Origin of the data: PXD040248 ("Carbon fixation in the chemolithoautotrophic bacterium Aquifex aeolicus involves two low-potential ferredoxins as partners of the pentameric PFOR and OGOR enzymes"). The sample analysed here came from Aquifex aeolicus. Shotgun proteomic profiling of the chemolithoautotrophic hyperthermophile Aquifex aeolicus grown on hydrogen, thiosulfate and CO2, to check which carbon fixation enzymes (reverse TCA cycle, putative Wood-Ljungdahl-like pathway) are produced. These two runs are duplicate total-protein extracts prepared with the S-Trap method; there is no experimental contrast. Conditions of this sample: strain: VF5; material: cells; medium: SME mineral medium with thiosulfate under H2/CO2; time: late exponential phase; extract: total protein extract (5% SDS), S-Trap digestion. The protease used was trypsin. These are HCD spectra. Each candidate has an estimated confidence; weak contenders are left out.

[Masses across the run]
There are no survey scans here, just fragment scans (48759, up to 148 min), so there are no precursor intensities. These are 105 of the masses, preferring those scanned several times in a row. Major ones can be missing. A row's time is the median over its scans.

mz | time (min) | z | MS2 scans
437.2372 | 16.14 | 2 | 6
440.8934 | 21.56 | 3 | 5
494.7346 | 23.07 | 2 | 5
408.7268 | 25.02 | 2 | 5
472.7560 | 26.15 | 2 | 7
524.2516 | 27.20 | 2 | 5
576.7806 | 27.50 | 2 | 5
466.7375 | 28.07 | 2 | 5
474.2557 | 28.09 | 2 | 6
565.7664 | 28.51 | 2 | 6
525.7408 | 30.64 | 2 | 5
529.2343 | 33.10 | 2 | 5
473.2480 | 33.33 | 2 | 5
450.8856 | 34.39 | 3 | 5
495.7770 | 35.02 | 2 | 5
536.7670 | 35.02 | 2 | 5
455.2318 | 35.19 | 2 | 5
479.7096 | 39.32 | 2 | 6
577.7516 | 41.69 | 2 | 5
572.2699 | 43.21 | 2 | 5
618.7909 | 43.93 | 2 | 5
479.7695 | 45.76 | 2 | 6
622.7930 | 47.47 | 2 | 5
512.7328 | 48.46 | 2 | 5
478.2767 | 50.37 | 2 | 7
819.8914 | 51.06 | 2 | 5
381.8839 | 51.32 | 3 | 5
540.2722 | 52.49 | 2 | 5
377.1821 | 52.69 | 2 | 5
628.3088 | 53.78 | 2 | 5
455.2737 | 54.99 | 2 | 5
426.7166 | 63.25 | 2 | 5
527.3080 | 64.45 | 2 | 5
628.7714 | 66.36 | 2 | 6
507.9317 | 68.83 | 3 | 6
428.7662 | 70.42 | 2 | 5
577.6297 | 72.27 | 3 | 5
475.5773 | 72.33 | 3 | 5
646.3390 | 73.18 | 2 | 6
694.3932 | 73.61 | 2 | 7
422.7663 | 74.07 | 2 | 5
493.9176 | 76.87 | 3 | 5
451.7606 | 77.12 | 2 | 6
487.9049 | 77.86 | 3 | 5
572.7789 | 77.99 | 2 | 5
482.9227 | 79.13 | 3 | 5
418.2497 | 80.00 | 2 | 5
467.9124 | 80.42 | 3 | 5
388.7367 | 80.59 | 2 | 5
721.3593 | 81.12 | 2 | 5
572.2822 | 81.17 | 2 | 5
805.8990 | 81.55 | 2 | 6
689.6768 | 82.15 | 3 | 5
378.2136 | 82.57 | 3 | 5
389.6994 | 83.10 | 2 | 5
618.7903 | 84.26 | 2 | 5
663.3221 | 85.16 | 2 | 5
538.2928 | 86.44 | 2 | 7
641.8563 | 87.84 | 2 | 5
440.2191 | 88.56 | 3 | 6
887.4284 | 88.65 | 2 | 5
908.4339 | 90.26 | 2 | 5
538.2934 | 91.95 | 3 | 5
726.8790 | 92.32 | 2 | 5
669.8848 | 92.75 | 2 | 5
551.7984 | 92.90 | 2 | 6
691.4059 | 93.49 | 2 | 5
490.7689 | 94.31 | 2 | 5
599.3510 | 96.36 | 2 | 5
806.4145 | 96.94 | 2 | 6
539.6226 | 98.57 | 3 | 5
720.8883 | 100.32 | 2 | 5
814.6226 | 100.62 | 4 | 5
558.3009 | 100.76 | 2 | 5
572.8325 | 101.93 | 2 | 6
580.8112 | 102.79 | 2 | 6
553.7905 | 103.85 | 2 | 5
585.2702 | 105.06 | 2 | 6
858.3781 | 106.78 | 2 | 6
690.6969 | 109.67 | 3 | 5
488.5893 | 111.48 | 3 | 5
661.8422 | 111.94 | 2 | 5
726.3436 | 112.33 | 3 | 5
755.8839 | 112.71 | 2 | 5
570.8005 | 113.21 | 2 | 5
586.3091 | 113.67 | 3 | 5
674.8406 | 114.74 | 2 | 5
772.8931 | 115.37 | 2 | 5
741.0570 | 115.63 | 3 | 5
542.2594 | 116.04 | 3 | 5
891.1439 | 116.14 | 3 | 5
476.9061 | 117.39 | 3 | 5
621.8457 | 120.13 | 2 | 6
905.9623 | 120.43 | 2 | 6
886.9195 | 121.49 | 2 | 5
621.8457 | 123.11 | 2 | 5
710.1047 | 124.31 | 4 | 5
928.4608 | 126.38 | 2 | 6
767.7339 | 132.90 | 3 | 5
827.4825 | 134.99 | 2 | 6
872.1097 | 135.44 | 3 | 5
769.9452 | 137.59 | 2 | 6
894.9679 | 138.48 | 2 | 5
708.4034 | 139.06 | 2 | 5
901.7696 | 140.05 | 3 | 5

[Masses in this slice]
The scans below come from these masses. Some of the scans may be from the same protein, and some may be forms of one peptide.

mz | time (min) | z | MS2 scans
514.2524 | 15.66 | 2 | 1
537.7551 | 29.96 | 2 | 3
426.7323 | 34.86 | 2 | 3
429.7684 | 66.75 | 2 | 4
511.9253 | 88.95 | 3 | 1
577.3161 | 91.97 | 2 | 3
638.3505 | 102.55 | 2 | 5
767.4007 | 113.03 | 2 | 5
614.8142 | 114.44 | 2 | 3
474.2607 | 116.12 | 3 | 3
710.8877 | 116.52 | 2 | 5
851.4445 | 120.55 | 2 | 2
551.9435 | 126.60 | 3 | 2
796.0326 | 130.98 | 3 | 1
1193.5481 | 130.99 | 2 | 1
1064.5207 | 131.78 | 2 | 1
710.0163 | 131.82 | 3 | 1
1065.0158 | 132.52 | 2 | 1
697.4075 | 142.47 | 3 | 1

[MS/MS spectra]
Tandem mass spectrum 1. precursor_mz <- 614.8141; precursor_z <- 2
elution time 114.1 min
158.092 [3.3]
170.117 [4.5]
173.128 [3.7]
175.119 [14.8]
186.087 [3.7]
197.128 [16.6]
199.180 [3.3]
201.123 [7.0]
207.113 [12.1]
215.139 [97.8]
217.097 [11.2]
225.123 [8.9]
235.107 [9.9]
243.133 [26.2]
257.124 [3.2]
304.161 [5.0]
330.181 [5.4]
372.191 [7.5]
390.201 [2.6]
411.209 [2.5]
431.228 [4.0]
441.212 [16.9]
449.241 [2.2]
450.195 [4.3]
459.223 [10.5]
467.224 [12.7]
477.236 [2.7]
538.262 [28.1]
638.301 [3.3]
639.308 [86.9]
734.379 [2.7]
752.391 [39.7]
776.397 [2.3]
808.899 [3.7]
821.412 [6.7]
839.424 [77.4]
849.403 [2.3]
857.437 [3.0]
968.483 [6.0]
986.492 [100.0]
Top hit: EIFSLTAYER - high, 99%
From: Aldehyde dehydrogenase (aldH1, O66573)
Annotated peaks: y1 at 175.119 | y2 at 304.161 | y3 at 467.224 | y4 at 538.262 | y5 at 639.308 | y6 at 752.391 | y7 at 839.424 | y8 at 986.492 | b2 at 243.133 | b3 at 390.201 | b4 at 477.236 | y1-17 at 158.092 | y3-17 at 450.195 | y6-18 at 734.379 | y7-18 at 821.412 | y7-18^2 at 411.209 | y8-18 at 968.483 | b2-18 at 225.123 | b3-18 at 372.191 | b4-18 at 459.223 | a2 at 215.139 | a4 at 449.241 | internal SL-28 at 173.128 | internal SL at 201.123 | internal FS-28 at 207.113 | internal FS-18 at 217.097 | internal FS at 235.107

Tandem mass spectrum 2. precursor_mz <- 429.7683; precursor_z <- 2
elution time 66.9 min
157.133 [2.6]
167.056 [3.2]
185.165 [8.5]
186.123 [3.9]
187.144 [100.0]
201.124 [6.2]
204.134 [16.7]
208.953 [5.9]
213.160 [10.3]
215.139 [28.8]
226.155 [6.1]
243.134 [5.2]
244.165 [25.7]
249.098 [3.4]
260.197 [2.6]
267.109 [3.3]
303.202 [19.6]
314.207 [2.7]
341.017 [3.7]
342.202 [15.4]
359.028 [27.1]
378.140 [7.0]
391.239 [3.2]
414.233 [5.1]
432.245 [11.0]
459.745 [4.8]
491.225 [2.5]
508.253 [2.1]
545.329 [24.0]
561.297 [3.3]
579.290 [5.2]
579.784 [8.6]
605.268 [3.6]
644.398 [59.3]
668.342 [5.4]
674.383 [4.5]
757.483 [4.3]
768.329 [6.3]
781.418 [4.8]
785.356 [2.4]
Top hit: TLVLEVGK - high, 99%
From: Aldehyde dehydrogenase (aldH1, O66573)
Annotated peaks: y2 at 204.134 | y3 at 303.202 | y4 at 432.245 | y5 at 545.329 | y6 at 644.398 | y7 at 757.483 | b2 at 215.139 | b3 at 314.207 | y2-18 at 186.123 | y4-18 at 414.233 | a2 at 187.144 | internal LV-28 at 185.165 | internal LV at 213.160 | internal LE at 243.134 | internal VLE at 342.202

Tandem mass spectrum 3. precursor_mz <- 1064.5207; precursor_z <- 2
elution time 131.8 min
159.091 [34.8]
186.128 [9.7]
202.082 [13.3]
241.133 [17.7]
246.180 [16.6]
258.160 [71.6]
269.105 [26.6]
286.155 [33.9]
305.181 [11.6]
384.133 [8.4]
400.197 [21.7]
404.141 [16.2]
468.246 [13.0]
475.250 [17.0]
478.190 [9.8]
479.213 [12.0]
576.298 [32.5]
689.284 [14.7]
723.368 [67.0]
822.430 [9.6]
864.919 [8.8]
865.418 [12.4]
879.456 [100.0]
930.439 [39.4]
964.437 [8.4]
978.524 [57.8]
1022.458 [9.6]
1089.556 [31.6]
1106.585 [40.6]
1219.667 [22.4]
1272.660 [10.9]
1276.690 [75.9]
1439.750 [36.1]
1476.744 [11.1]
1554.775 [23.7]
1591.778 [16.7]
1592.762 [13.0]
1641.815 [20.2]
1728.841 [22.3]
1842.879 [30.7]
Top hit: WVNSSDYGLQVGVFTNDVK - high, 99%
From: Aldehyde dehydrogenase (aldH1, O66573)
Annotated peaks: y2 at 246.180 | y4 at 475.250 | y5 at 576.298 | y6 at 723.368 | y7 at 822.430 | y8 at 879.456 | y9 at 978.524 | y10 at 1106.585 | y11 at 1219.667 | y12 at 1276.690 | y13 at 1439.750 | y14 at 1554.775 | y15 at 1641.815 | y16 at 1728.841 | y16^2 at 864.919 | y17 at 1842.879 | b2 at 286.155 | b3 at 400.197 | b6 at 689.284 | b9 at 1022.458 | y10-17 at 1089.556 | a2 at 258.160 | internal NS at 202.082 | internal NSSD at 404.141 | internal FTND at 478.190 | imm. W at 159.091 | y16^2 iso1 at 865.418

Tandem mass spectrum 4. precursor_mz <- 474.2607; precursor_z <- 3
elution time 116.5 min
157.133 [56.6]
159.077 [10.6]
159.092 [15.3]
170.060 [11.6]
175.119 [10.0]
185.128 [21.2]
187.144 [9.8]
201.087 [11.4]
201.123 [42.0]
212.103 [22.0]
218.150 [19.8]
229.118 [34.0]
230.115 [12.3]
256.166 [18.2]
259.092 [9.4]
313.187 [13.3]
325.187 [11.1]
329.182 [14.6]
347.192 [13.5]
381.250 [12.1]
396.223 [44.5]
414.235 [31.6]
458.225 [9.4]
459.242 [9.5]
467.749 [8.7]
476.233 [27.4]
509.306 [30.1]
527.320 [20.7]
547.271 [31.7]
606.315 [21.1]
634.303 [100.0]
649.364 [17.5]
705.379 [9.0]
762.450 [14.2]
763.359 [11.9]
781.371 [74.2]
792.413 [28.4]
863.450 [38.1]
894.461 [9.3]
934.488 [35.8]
Top hit: AIQTLIFSAEEAK - high, 99%
From: Aldehyde dehydrogenase (aldH1, O66573)
Annotated peaks: y2 at 218.150 | y3 at 347.192 | y4 at 476.233 | y5 at 547.271 | y6 at 634.303 | y7 at 781.371 | y8 at 894.461 | b2 at 185.128 | b3 at 313.187 | b4 at 414.235 | b5 at 527.320 | y2-17 at 201.123 | y3-18 at 329.182 | y4-18 at 458.225 | y7-18 at 763.359 | b4-18 at 396.223 | b5-18 at 509.306 | a2 at 157.133 | internal SA at 159.077 | internal AE at 201.087 | internal QT-18 at 212.103 | internal QT at 230.115 | internal EE at 259.092
Another precursor seems to contribute: VEAALAASVFHFR/3 at m/z 473.26, with y1 at 175.119 | b2 at 229.118 | y3 at 459.242 | y4 at 606.315 | y5 at 705.379 | y6 at 792.413 | y7 at 863.450 | y8 at 934.488

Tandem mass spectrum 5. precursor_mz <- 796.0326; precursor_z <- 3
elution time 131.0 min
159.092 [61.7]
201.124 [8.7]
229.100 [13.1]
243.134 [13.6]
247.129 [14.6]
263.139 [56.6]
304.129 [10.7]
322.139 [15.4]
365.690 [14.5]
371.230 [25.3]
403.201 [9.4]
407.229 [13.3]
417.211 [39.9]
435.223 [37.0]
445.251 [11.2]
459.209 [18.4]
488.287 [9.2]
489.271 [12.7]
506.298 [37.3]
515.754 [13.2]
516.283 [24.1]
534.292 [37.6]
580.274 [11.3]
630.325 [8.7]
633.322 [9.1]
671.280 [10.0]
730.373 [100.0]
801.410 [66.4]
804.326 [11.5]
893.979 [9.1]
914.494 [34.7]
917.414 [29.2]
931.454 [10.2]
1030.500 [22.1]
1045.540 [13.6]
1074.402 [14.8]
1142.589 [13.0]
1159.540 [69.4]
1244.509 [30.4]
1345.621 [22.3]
Top hit: VGDPMNEDTDLGPMIAPSELER - fairly high, 90%
From: Aldehyde dehydrogenase (aldH1, O66573)
Annotated peaks: y5 at 633.322 | y6 at 730.373 | y6^2 at 365.690 | y7 at 801.410 | y8 at 914.494 | y9 at 1045.540 | y10 at 1142.589 | b10 at 1074.402 | b12 at 1244.509 | internal SELE at 459.209

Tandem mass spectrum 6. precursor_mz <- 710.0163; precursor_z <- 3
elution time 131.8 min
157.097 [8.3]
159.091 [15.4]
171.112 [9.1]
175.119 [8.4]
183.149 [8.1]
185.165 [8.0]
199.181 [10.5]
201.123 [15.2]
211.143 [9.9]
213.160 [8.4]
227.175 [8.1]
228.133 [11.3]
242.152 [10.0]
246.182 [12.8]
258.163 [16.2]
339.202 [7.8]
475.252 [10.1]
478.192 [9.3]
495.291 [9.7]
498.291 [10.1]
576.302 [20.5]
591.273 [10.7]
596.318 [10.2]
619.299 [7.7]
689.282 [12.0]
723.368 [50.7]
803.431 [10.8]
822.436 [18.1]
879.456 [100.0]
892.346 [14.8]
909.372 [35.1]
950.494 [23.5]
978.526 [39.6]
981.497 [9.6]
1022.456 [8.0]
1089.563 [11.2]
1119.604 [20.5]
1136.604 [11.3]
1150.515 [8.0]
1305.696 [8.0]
The same neutral mass as scan 3, in a different charge state and at about the same time. Shared peaks include scan 3's b9, y2, y4, y5, y6, y7, y8 and y9.
Top hit: WVNSSDYGLQVGVFTNDVK - high, 99%
From: Aldehyde dehydrogenase (aldH1, O66573)
Annotated peaks: y2 at 246.182 | y4 at 475.252 | y5 at 576.302 | y6 at 723.368 | y7 at 822.436 | y8 at 879.456 | y9 at 978.526 | b6 at 689.282 | b8 at 909.372 | b9 at 1022.456 | b10 at 1150.515 | y10-17 at 1089.563 | b8-17 at 892.346 | a2 at 258.163 | internal VG at 157.097 | internal GL at 171.112 | internal QV at 228.133 | internal LQ at 242.152 | internal FTND at 478.192 | imm. W at 159.091

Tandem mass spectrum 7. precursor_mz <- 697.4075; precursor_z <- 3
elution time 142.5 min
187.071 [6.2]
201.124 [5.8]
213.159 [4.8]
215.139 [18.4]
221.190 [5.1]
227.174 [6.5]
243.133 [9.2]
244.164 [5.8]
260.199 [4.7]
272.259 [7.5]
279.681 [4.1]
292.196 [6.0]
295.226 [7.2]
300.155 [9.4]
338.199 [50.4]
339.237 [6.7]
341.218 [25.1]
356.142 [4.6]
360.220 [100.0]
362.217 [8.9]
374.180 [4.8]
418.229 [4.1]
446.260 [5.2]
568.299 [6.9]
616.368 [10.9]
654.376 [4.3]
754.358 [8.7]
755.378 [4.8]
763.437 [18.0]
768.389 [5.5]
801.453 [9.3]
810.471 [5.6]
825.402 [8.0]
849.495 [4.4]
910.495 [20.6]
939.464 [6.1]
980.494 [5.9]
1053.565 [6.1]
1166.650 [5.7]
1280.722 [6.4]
Top hit: TPLTPLMLGEILLEAGVPPK isolated at M+1 - medium, 70% / none of these - very low, 30%
From: Aldehyde dehydrogenase (aldH1, O66573), if the peptide is right
Annotated peaks: y2 at 244.164 | y3 at 341.218 | y8 at 810.471 | b10 at 1053.565 | b11 at 1166.650 | b8-18 at 849.495

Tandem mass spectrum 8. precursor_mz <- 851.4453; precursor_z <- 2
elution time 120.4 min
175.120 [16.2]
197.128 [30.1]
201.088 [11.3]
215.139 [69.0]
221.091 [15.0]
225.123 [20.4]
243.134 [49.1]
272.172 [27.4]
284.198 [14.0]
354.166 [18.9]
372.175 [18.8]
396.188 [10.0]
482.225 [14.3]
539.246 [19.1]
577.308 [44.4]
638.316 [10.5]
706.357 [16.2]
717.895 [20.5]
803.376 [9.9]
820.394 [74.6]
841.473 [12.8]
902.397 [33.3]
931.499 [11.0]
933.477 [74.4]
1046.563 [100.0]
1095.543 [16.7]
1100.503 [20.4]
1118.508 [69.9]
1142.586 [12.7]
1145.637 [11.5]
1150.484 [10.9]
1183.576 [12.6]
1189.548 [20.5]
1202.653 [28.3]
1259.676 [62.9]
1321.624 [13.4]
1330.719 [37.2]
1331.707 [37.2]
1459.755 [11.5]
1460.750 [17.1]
Top hit: EIEAGGVLINEGPTFR - high, 99%
From: Aldehyde dehydrogenase (aldH1, O66573)
Annotated peaks: y1 at 175.120 | y5 at 577.308 | y6 at 706.357 | y7 at 820.394 | y8 at 933.477 | y9 at 1046.563 | y10 at 1145.637 | y11 at 1202.653 | y12 at 1259.676 | y13 at 1330.719 | y14 at 1459.755 | b2 at 243.134 | b3 at 372.175 | y7-17 at 803.376 | b2-18 at 225.123 | b3-18 at 354.166 | b5-18 at 482.225 | b6-18 at 539.246 | b7-18 at 638.316 | a2 at 215.139 | internal EA at 201.088 | y14 iso1 at 1460.750

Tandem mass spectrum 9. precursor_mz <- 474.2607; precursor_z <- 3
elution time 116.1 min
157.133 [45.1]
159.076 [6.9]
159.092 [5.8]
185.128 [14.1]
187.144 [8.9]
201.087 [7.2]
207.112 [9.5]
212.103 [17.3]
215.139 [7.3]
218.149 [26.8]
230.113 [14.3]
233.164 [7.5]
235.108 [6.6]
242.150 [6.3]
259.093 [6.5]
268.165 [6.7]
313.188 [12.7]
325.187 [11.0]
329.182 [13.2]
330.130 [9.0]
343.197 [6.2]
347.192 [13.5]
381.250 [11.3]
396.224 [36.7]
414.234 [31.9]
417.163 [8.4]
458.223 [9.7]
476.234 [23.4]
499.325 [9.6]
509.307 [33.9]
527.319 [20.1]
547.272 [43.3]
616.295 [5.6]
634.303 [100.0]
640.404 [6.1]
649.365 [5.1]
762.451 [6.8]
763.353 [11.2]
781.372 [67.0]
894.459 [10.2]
Same precursor as scan 4 and at about the same time. Shared peaks include that scan's b5, y2, y3, y4, y5, y6, y7 and y8.
Top hit: AIQTLIFSAEEAK - high, 99%
From: Aldehyde dehydrogenase (aldH1, O66573)
Annotated peaks: y2 at 218.149 | y3 at 347.192 | y4 at 476.234 | y5 at 547.272 | y6 at 634.303 | y7 at 781.372 | y8 at 894.459 | b2 at 185.128 | b3 at 313.188 | b4 at 414.234 | b5 at 527.319 | b6 at 640.404 | y3-18 at 329.182 | y4-18 at 458.223 | y6-18 at 616.295 | b4-18 at 396.224 | b5-18 at 509.307 | a2 at 157.133 | a5 at 499.325 | internal SA at 159.076 | internal TL-28 at 187.144 | internal AE at 201.087 | internal FS-28 at 207.112 | internal QT-18 at 212.103 | internal TL at 215.139 | internal QT at 230.113 | internal FS at 235.108 | internal IQ at 242.150 | internal EE at 259.093 | internal IQT-18 at 325.187 | internal AEE at 330.130 | internal IQT at 343.197 | internal SAEE at 417.163

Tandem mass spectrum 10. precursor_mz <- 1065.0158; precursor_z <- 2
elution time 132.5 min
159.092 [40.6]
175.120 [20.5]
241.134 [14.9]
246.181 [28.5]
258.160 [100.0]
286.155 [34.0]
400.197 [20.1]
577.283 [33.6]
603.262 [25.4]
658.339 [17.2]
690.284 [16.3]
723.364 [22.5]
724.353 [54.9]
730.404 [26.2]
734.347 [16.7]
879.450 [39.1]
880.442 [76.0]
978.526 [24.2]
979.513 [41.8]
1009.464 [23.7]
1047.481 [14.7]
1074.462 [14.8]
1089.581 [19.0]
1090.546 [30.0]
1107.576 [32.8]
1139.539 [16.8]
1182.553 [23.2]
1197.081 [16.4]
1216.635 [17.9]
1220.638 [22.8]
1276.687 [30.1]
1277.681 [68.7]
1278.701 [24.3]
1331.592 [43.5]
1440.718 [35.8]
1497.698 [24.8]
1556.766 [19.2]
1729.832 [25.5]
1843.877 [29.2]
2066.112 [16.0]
Relative to scan 6, this peptide measures about 0.99 Da heavier. Shared peaks include that scan's y2. Shifted by that mass: that scan's y5 to 577.283, y6 to 724.353, y8 to 880.442, y9 to 979.513.
Top hit: WVNSSDYGLQVGVFTN[+0.9840]DVK - fairly high, 95%
From: Aldehyde dehydrogenase (aldH1, O66573)
Annotated peaks: y2 at 246.181 | y5 at 577.283 | y6 at 724.353 | y8 at 880.442 | y9 at 979.513 | y10 at 1107.576 | y12 at 1277.681 | y16 at 1729.832 | y17 at 1843.877 | b2 at 286.155 | b3 at 400.197 | y10-17 at 1090.546 | a2 at 258.160 | imm. W at 159.092

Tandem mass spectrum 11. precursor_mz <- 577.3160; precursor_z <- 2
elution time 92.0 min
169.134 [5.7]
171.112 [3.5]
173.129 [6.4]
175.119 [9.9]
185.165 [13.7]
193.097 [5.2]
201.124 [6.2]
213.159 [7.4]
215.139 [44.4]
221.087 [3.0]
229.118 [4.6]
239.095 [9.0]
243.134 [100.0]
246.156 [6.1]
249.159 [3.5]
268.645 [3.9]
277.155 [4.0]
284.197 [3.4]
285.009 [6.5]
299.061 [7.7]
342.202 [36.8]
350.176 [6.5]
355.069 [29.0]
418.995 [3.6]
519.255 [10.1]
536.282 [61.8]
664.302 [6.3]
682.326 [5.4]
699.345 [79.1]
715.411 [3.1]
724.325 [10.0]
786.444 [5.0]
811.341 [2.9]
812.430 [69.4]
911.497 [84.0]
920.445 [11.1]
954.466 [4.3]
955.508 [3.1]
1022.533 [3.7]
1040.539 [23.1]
Top hit: IEVIYPYTR - high, 99%
From: Aldehyde dehydrogenase (aldH1, O66573)
Annotated peaks: y1 at 175.119 | y4 at 536.282 | y4^2 at 268.645 | y5 at 699.345 | y5^2 at 350.176 | y6 at 812.430 | y7 at 911.497 | y8 at 1040.539 | b2 at 243.134 | b3 at 342.202 | y4-17 at 519.255 | y8-18 at 1022.533 | a2 at 215.139 | internal VI-28 at 185.165 | internal EV-28 at 201.124 | internal VI at 213.159 | internal EV at 229.118 | internal IY-28 at 249.159 | internal IY at 277.155

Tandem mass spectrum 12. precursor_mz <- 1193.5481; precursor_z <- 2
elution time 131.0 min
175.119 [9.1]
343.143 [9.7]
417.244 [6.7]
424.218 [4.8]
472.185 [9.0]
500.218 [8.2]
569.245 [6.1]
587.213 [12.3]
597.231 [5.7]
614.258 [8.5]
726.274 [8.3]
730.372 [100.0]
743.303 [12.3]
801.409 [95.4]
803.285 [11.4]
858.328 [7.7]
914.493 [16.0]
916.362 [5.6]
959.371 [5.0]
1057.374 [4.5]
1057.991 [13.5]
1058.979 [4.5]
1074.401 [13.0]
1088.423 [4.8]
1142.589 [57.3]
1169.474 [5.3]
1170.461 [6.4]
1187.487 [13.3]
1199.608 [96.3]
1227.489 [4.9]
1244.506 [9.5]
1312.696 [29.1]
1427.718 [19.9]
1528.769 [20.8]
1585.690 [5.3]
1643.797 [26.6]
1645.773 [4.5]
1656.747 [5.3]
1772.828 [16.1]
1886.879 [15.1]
The same neutral mass as scan 5, in a different charge state and at about the same time. The peaks in common include that scan's b10, b12, y6, y7, y8 and y10.
Top hit: VGDPMNEDTDLGPMIAPSELER - high, 99%
From: Aldehyde dehydrogenase (aldH1, O66573)
Annotated peaks: y1 at 175.119 | y3 at 417.244 | y6 at 730.372 | y7 at 801.409 | y8 at 914.493 | y10 at 1142.589 | y11 at 1199.608 | y12 at 1312.696 | y13 at 1427.718 | y14 at 1528.769 | y15 at 1643.797 | y16 at 1772.828 | y17 at 1886.879 | y19^2 at 1057.991 | b5 at 500.218 | b6 at 614.258 | b7 at 743.303 | b8 at 858.328 | b9 at 959.371 | b10 at 1074.401 | b11 at 1187.487 | b12 at 1244.506 | b15 at 1585.690 | b6-17 at 597.231 | b7-17 at 726.274 | b10-17 at 1057.374 | b11-18 at 1169.474 | b11-17 at 1170.461 | b12-17 at 1227.489 | internal PMN at 343.143 | internal PMNE at 472.185 | internal PMNED at 587.213

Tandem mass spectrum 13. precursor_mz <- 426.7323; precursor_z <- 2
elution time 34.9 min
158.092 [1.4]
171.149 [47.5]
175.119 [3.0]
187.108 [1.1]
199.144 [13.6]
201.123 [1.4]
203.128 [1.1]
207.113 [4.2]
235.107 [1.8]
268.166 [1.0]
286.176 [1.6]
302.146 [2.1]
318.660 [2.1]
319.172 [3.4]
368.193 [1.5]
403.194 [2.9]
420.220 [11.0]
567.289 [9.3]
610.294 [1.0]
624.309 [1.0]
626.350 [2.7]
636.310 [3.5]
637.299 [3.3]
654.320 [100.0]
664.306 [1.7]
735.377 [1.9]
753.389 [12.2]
Top hit: VVSFTGSR - high, 99%
From: Aldehyde dehydrogenase (aldH1, O66573)
Annotated peaks: y1 at 175.119 | y3 at 319.172 | y4 at 420.220 | y5 at 567.289 | y6 at 654.320 | y7 at 753.389 | b2 at 199.144 | b3 at 286.176 | y1-17 at 158.092 | y3-17 at 302.146 | y4-17 at 403.194 | y6-18 at 636.310 | y6-17 at 637.299 | y6-18^2 at 318.660 | y7-18 at 735.377 | y7-18^2 at 368.193 | b3-18 at 268.166 | a2 at 171.149 | internal VS at 187.108 | internal SF-28 at 207.113 | internal SF at 235.107

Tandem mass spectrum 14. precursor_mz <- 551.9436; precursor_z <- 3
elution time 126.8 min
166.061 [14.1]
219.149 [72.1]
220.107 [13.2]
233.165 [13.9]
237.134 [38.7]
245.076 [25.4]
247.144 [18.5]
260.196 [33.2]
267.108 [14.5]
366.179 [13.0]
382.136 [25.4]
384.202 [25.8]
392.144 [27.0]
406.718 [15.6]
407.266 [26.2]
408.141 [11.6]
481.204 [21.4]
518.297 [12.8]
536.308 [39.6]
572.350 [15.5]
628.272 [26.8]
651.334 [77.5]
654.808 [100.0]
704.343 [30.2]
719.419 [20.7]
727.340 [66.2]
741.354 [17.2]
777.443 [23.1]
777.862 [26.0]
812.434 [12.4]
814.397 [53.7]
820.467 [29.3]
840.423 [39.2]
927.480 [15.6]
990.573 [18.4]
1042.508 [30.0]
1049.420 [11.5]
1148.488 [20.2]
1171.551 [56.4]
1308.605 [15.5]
Top hit: VFVHEDLYDEFIK - high, 99%
From: Aldehyde dehydrogenase (aldH1, O66573)
Annotated peaks: y2 at 260.196 | y3 at 407.266 | y4 at 536.308 | y5 at 651.334 | y6 at 814.397 | y7 at 927.480 | y8 at 1042.508 | y9 at 1171.551 | y10 at 1308.605 | y10^2 at 654.808 | y11^2 at 704.343 | b2 at 247.144 | b6 at 727.340 | b7 at 840.423 | y4-18 at 518.297 | a2 at 219.149 | a7 at 812.434 | internal VH at 237.134 | internal ED at 245.076 | internal HE at 267.108 | internal VHE at 366.179 | internal HED at 382.136 | internal FVH at 384.202 | internal DEF at 392.144 | internal YDE at 408.141 | internal VHED at 481.204

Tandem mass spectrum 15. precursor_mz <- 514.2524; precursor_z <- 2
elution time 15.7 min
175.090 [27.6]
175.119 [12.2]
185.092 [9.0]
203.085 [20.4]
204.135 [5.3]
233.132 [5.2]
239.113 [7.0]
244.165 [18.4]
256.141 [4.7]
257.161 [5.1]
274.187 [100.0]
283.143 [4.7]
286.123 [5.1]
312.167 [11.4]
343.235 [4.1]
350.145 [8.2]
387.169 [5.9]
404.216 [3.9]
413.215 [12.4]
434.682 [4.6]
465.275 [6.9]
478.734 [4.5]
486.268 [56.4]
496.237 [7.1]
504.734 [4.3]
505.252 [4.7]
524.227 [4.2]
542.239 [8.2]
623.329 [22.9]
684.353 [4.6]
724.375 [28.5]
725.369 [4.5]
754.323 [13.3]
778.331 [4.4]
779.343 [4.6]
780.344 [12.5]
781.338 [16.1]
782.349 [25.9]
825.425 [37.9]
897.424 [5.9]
Top hit: AMTTHPDVR - high, 99%
From: Aldehyde dehydrogenase (aldH1, O66573)
Annotated peaks: y1 at 175.119 | y2 at 274.187 | y4 at 486.268 | y5 at 623.329 | y5^2 at 312.167 | y6 at 724.375 | y7 at 825.425 | y7^2 at 413.215 | y8^2 at 478.734 | b2 at 203.085 | b5 at 542.239 | b7 at 754.323 | y2-17 at 257.161 | b3-18 at 286.123 | b4-18 at 387.169 | b5-18 at 524.227 | a2 at 175.090 | precursor-18^2 at 505.252 | internal TH at 239.113 | internal HPD at 350.145

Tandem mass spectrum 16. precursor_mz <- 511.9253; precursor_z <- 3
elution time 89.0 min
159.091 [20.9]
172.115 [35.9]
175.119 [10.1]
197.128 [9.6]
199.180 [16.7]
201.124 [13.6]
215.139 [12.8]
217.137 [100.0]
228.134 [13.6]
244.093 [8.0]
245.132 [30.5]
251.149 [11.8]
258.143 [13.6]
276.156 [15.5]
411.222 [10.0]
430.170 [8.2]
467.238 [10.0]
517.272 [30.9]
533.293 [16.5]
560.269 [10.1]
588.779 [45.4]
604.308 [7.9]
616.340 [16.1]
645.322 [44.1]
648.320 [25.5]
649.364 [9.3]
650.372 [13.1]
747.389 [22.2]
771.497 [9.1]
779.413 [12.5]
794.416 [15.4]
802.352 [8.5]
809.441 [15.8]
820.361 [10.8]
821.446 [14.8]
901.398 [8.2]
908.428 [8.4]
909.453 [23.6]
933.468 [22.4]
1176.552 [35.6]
Top hit: MLIGGEWVDKEEK - high, 99%
From: Aldehyde dehydrogenase (aldH1, O66573)
Annotated peaks: y2 at 276.156 | y4 at 533.293 | y5 at 648.320 | y6 at 747.389 | y7 at 933.468 | y7^2 at 467.238 | y9^2 at 560.269 | y10 at 1176.552 | y10^2 at 588.779 | y11^2 at 645.322 | b2 at 245.132 | y2-18 at 258.143 | a2 at 217.137 | internal IGG at 228.134 | internal GGE at 244.093 | internal GGEW at 430.170 | imm. W at 159.091

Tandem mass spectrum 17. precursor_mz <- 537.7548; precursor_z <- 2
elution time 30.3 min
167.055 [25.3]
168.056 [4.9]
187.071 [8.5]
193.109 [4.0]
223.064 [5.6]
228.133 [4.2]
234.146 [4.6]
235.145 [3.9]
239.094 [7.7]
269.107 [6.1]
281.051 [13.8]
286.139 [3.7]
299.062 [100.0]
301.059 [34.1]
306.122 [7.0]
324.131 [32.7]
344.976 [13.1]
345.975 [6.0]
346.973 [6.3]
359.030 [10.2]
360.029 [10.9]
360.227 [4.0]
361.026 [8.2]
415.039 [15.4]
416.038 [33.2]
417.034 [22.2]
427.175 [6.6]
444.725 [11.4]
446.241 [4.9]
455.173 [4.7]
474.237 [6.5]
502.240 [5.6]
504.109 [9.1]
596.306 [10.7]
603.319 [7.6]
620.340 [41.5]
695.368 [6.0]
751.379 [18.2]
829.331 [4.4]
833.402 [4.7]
Top hit: ADHMPYGGVK - high, 99%
From: Aldehyde dehydrogenase (aldH1, O66573)
Annotated peaks: y4 at 360.227 | y6 at 620.340 | y7 at 751.379 | y8^2 at 444.725 | y9^2 at 502.240 | b2 at 187.071 | b3 at 324.131 | b4 at 455.173 | b8 at 829.331 | y6-17 at 603.319 | b3-18 at 306.122 | a4 at 427.175 | internal PYGGV at 474.237

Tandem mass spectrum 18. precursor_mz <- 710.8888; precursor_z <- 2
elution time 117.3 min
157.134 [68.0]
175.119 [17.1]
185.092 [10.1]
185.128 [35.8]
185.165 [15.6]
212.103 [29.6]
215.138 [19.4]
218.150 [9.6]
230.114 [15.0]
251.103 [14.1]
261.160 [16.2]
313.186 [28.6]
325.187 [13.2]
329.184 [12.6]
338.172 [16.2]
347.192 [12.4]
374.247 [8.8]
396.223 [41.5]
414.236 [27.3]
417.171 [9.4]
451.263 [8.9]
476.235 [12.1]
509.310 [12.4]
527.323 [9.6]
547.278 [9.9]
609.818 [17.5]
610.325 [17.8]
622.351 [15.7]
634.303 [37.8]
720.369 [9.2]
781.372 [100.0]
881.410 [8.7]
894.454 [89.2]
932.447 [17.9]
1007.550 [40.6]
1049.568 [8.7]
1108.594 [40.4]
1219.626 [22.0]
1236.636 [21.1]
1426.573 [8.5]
The same neutral mass as scan 4, in a different charge state. The peaks in common include that scan's b5, y2, y3, y4, y5, y6, y7 and y8.
Top hit: AIQTLIFSAEEAK - high, 99%
From: Aldehyde dehydrogenase (aldH1, O66573)
Annotated peaks: y2 at 218.150 | y3 at 347.192 | y4 at 476.235 | y5 at 547.278 | y6 at 634.303 | y7 at 781.372 | y8 at 894.454 | y9 at 1007.550 | y10 at 1108.594 | y11 at 1236.636 | b2 at 185.128 | b3 at 313.186 | b4 at 414.236 | b5 at 527.323 | y3-18 at 329.184 | y11-17 at 1219.626 | y11-18^2 at 609.818 | b4-18 at 396.223 | b5-18 at 509.310 | a2 at 157.134 | internal QT-18 at 212.103 | internal TL at 215.138 | internal QT at 230.114 | internal IF at 261.160 | y11-18^2 iso1 at 610.325

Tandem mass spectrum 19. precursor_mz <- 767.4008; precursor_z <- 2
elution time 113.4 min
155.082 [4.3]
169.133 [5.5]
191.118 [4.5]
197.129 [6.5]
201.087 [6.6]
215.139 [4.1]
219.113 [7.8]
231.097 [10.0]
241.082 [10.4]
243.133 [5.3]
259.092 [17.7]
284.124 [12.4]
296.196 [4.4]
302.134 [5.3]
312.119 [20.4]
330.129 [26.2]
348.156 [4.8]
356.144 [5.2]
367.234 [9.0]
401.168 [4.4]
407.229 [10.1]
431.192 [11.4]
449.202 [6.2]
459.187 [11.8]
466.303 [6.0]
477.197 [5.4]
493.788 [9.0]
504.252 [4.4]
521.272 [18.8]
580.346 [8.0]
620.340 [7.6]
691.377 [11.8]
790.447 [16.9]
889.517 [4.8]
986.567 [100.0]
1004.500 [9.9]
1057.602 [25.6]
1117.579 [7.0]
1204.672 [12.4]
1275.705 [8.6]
Top hit: EEAFAPVVAVNPYK - high, 99%
From: Aldehyde dehydrogenase (aldH1, O66573)
Annotated peaks: y3 at 407.229 | y4 at 521.272 | y5 at 620.340 | y6 at 691.377 | y7 at 790.447 | y8 at 889.517 | y9 at 986.567 | y9^2 at 493.788 | y10 at 1057.602 | y11 at 1204.672 | y12 at 1275.705 | b2 at 259.092 | b3 at 330.129 | b4 at 477.197 | b2-18 at 241.082 | b3-18 at 312.119 | b4-18 at 459.187 | a2 at 231.097 | a3 at 302.134 | a4 at 449.202 | internal PV-28 at 169.133 | internal AF-28 at 191.118 | internal PV at 197.129 | internal EA at 201.087 | internal AF at 219.113 | internal PVV at 296.196 | internal EAF at 348.156 | internal APVV at 367.234 | internal PVVAV at 466.303 | internal PVVAVN at 580.346

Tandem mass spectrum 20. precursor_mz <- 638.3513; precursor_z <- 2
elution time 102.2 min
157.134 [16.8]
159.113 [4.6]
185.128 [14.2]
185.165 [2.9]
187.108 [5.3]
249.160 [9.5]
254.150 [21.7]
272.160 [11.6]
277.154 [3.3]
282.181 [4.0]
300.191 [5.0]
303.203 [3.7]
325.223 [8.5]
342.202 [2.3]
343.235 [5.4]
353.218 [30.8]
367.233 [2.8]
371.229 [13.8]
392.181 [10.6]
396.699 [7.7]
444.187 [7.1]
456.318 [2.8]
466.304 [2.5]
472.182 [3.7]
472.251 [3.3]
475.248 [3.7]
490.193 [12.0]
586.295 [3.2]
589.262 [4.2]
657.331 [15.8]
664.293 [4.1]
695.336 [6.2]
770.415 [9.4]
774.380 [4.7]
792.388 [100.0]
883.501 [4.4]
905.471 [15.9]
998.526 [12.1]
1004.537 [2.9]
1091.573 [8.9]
Top hit: ALSVIPGYGDVGK - high, 99%
From: Aldehyde dehydrogenase (aldH1, O66573)
Annotated peaks: y3 at 303.203 | y5 at 475.248 | y7 at 695.336 | y8 at 792.388 | y8^2 at 396.699 | y9 at 905.471 | y10 at 1004.537 | y11 at 1091.573 | b2 at 185.128 | b3 at 272.160 | b4 at 371.229 | y2-17 at 187.108 | y8-18 at 774.380 | b3-18 at 254.150 | b4-18 at 353.218 | b5-18 at 466.304 | a2 at 157.134 | a4 at 343.235 | internal LSV-18 at 282.181 | internal LSV at 300.191 | internal VIPG at 367.233 | internal PGYGD at 490.193 | internal PGYGDV at 589.262

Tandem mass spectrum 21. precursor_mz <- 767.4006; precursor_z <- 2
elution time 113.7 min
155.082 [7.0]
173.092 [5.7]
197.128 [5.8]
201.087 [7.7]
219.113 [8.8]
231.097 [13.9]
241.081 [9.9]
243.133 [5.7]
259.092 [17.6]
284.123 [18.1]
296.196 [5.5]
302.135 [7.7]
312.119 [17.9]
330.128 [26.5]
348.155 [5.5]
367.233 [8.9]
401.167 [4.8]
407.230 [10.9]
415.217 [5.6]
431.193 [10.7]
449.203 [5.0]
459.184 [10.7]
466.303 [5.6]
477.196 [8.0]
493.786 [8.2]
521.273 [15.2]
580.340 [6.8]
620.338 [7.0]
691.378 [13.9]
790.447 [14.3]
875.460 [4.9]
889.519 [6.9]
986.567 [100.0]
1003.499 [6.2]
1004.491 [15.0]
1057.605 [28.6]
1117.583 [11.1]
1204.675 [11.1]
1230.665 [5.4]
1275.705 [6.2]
The same precursor as scan 19 and at about the same time. Recurring here: that scan's y6, y7, y8, y9, y9^2, y10, y11 and y12.
Top hit: EEAFAPVVAVNPYK - high, 99%
From: Aldehyde dehydrogenase (aldH1, O66573)
Annotated peaks: y3 at 407.230 | y4 at 521.273 | y5 at 620.338 | y6 at 691.378 | y7 at 790.447 | y8 at 889.519 | y9 at 986.567 | y9^2 at 493.786 | y10 at 1057.605 | y11 at 1204.675 | y12 at 1275.705 | b2 at 259.092 | b3 at 330.128 | b4 at 477.196 | b2-18 at 241.081 | b3-18 at 312.119 | b4-18 at 459.184 | a2 at 231.097 | a3 at 302.135 | a4 at 449.203 | internal EA-28 at 173.092 | internal PV at 197.128 | internal EA at 201.087 | internal AF at 219.113 | internal PVV at 296.196 | internal EAF at 348.155 | internal APVV at 367.233 | internal PVVAV at 466.303

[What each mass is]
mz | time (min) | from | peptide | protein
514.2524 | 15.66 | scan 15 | AMTTHPDVR | aldH1
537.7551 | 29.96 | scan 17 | ADHMPYGGVK | aldH1
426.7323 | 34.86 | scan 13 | VVSFTGSR | aldH1
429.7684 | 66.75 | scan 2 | TLVLEVGK | aldH1
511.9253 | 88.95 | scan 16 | MLIGGEWVDKEEK | aldH1
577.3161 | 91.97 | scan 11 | IEVIYPYTR | aldH1
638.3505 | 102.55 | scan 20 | ALSVIPGYGDVGK | aldH1
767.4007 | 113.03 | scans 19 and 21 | EEAFAPVVAVNPYK | aldH1
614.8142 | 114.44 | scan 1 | EIFSLTAYER | aldH1
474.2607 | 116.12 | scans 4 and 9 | AIQTLIFSAEEAK | aldH1
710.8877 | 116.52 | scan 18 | AIQTLIFSAEEAK | aldH1
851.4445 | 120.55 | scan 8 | EIEAGGVLINEGPTFR | aldH1
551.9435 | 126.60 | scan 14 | VFVHEDLYDEFIK | aldH1
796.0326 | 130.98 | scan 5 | VGDPMNEDTDLGPMIAPSELER | aldH1
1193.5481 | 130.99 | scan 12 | VGDPMNEDTDLGPMIAPSELER | aldH1
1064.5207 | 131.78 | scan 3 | WVNSSDYGLQVGVFTNDVK | aldH1
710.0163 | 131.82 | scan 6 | WVNSSDYGLQVGVFTNDVK | aldH1
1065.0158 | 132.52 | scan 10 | WVNSSDYGLQVGVFTN[+0.9840]DVK | aldH1
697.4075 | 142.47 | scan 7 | TPLTPLMLGEILLEAGVPPK isolated at M+1 (uncertain) | aldH1, if the peptide is right

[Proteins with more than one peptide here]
- Scans 1, 2, 3, 4, 5, 6, 8, 9, 10, 11, 12, 13, 14, 15, 16, 17, 18, 19, 20 and 21: 14 peptides of Aldehyde dehydrogenase (aldH1, O66573). These scans cover residues 6-27, 54-63, 84-91, 103-115, 200-229, 287-299, 310-331, 377-390, 398-416 and 424-449 of its 476 residues. Scan 7 may belong here too.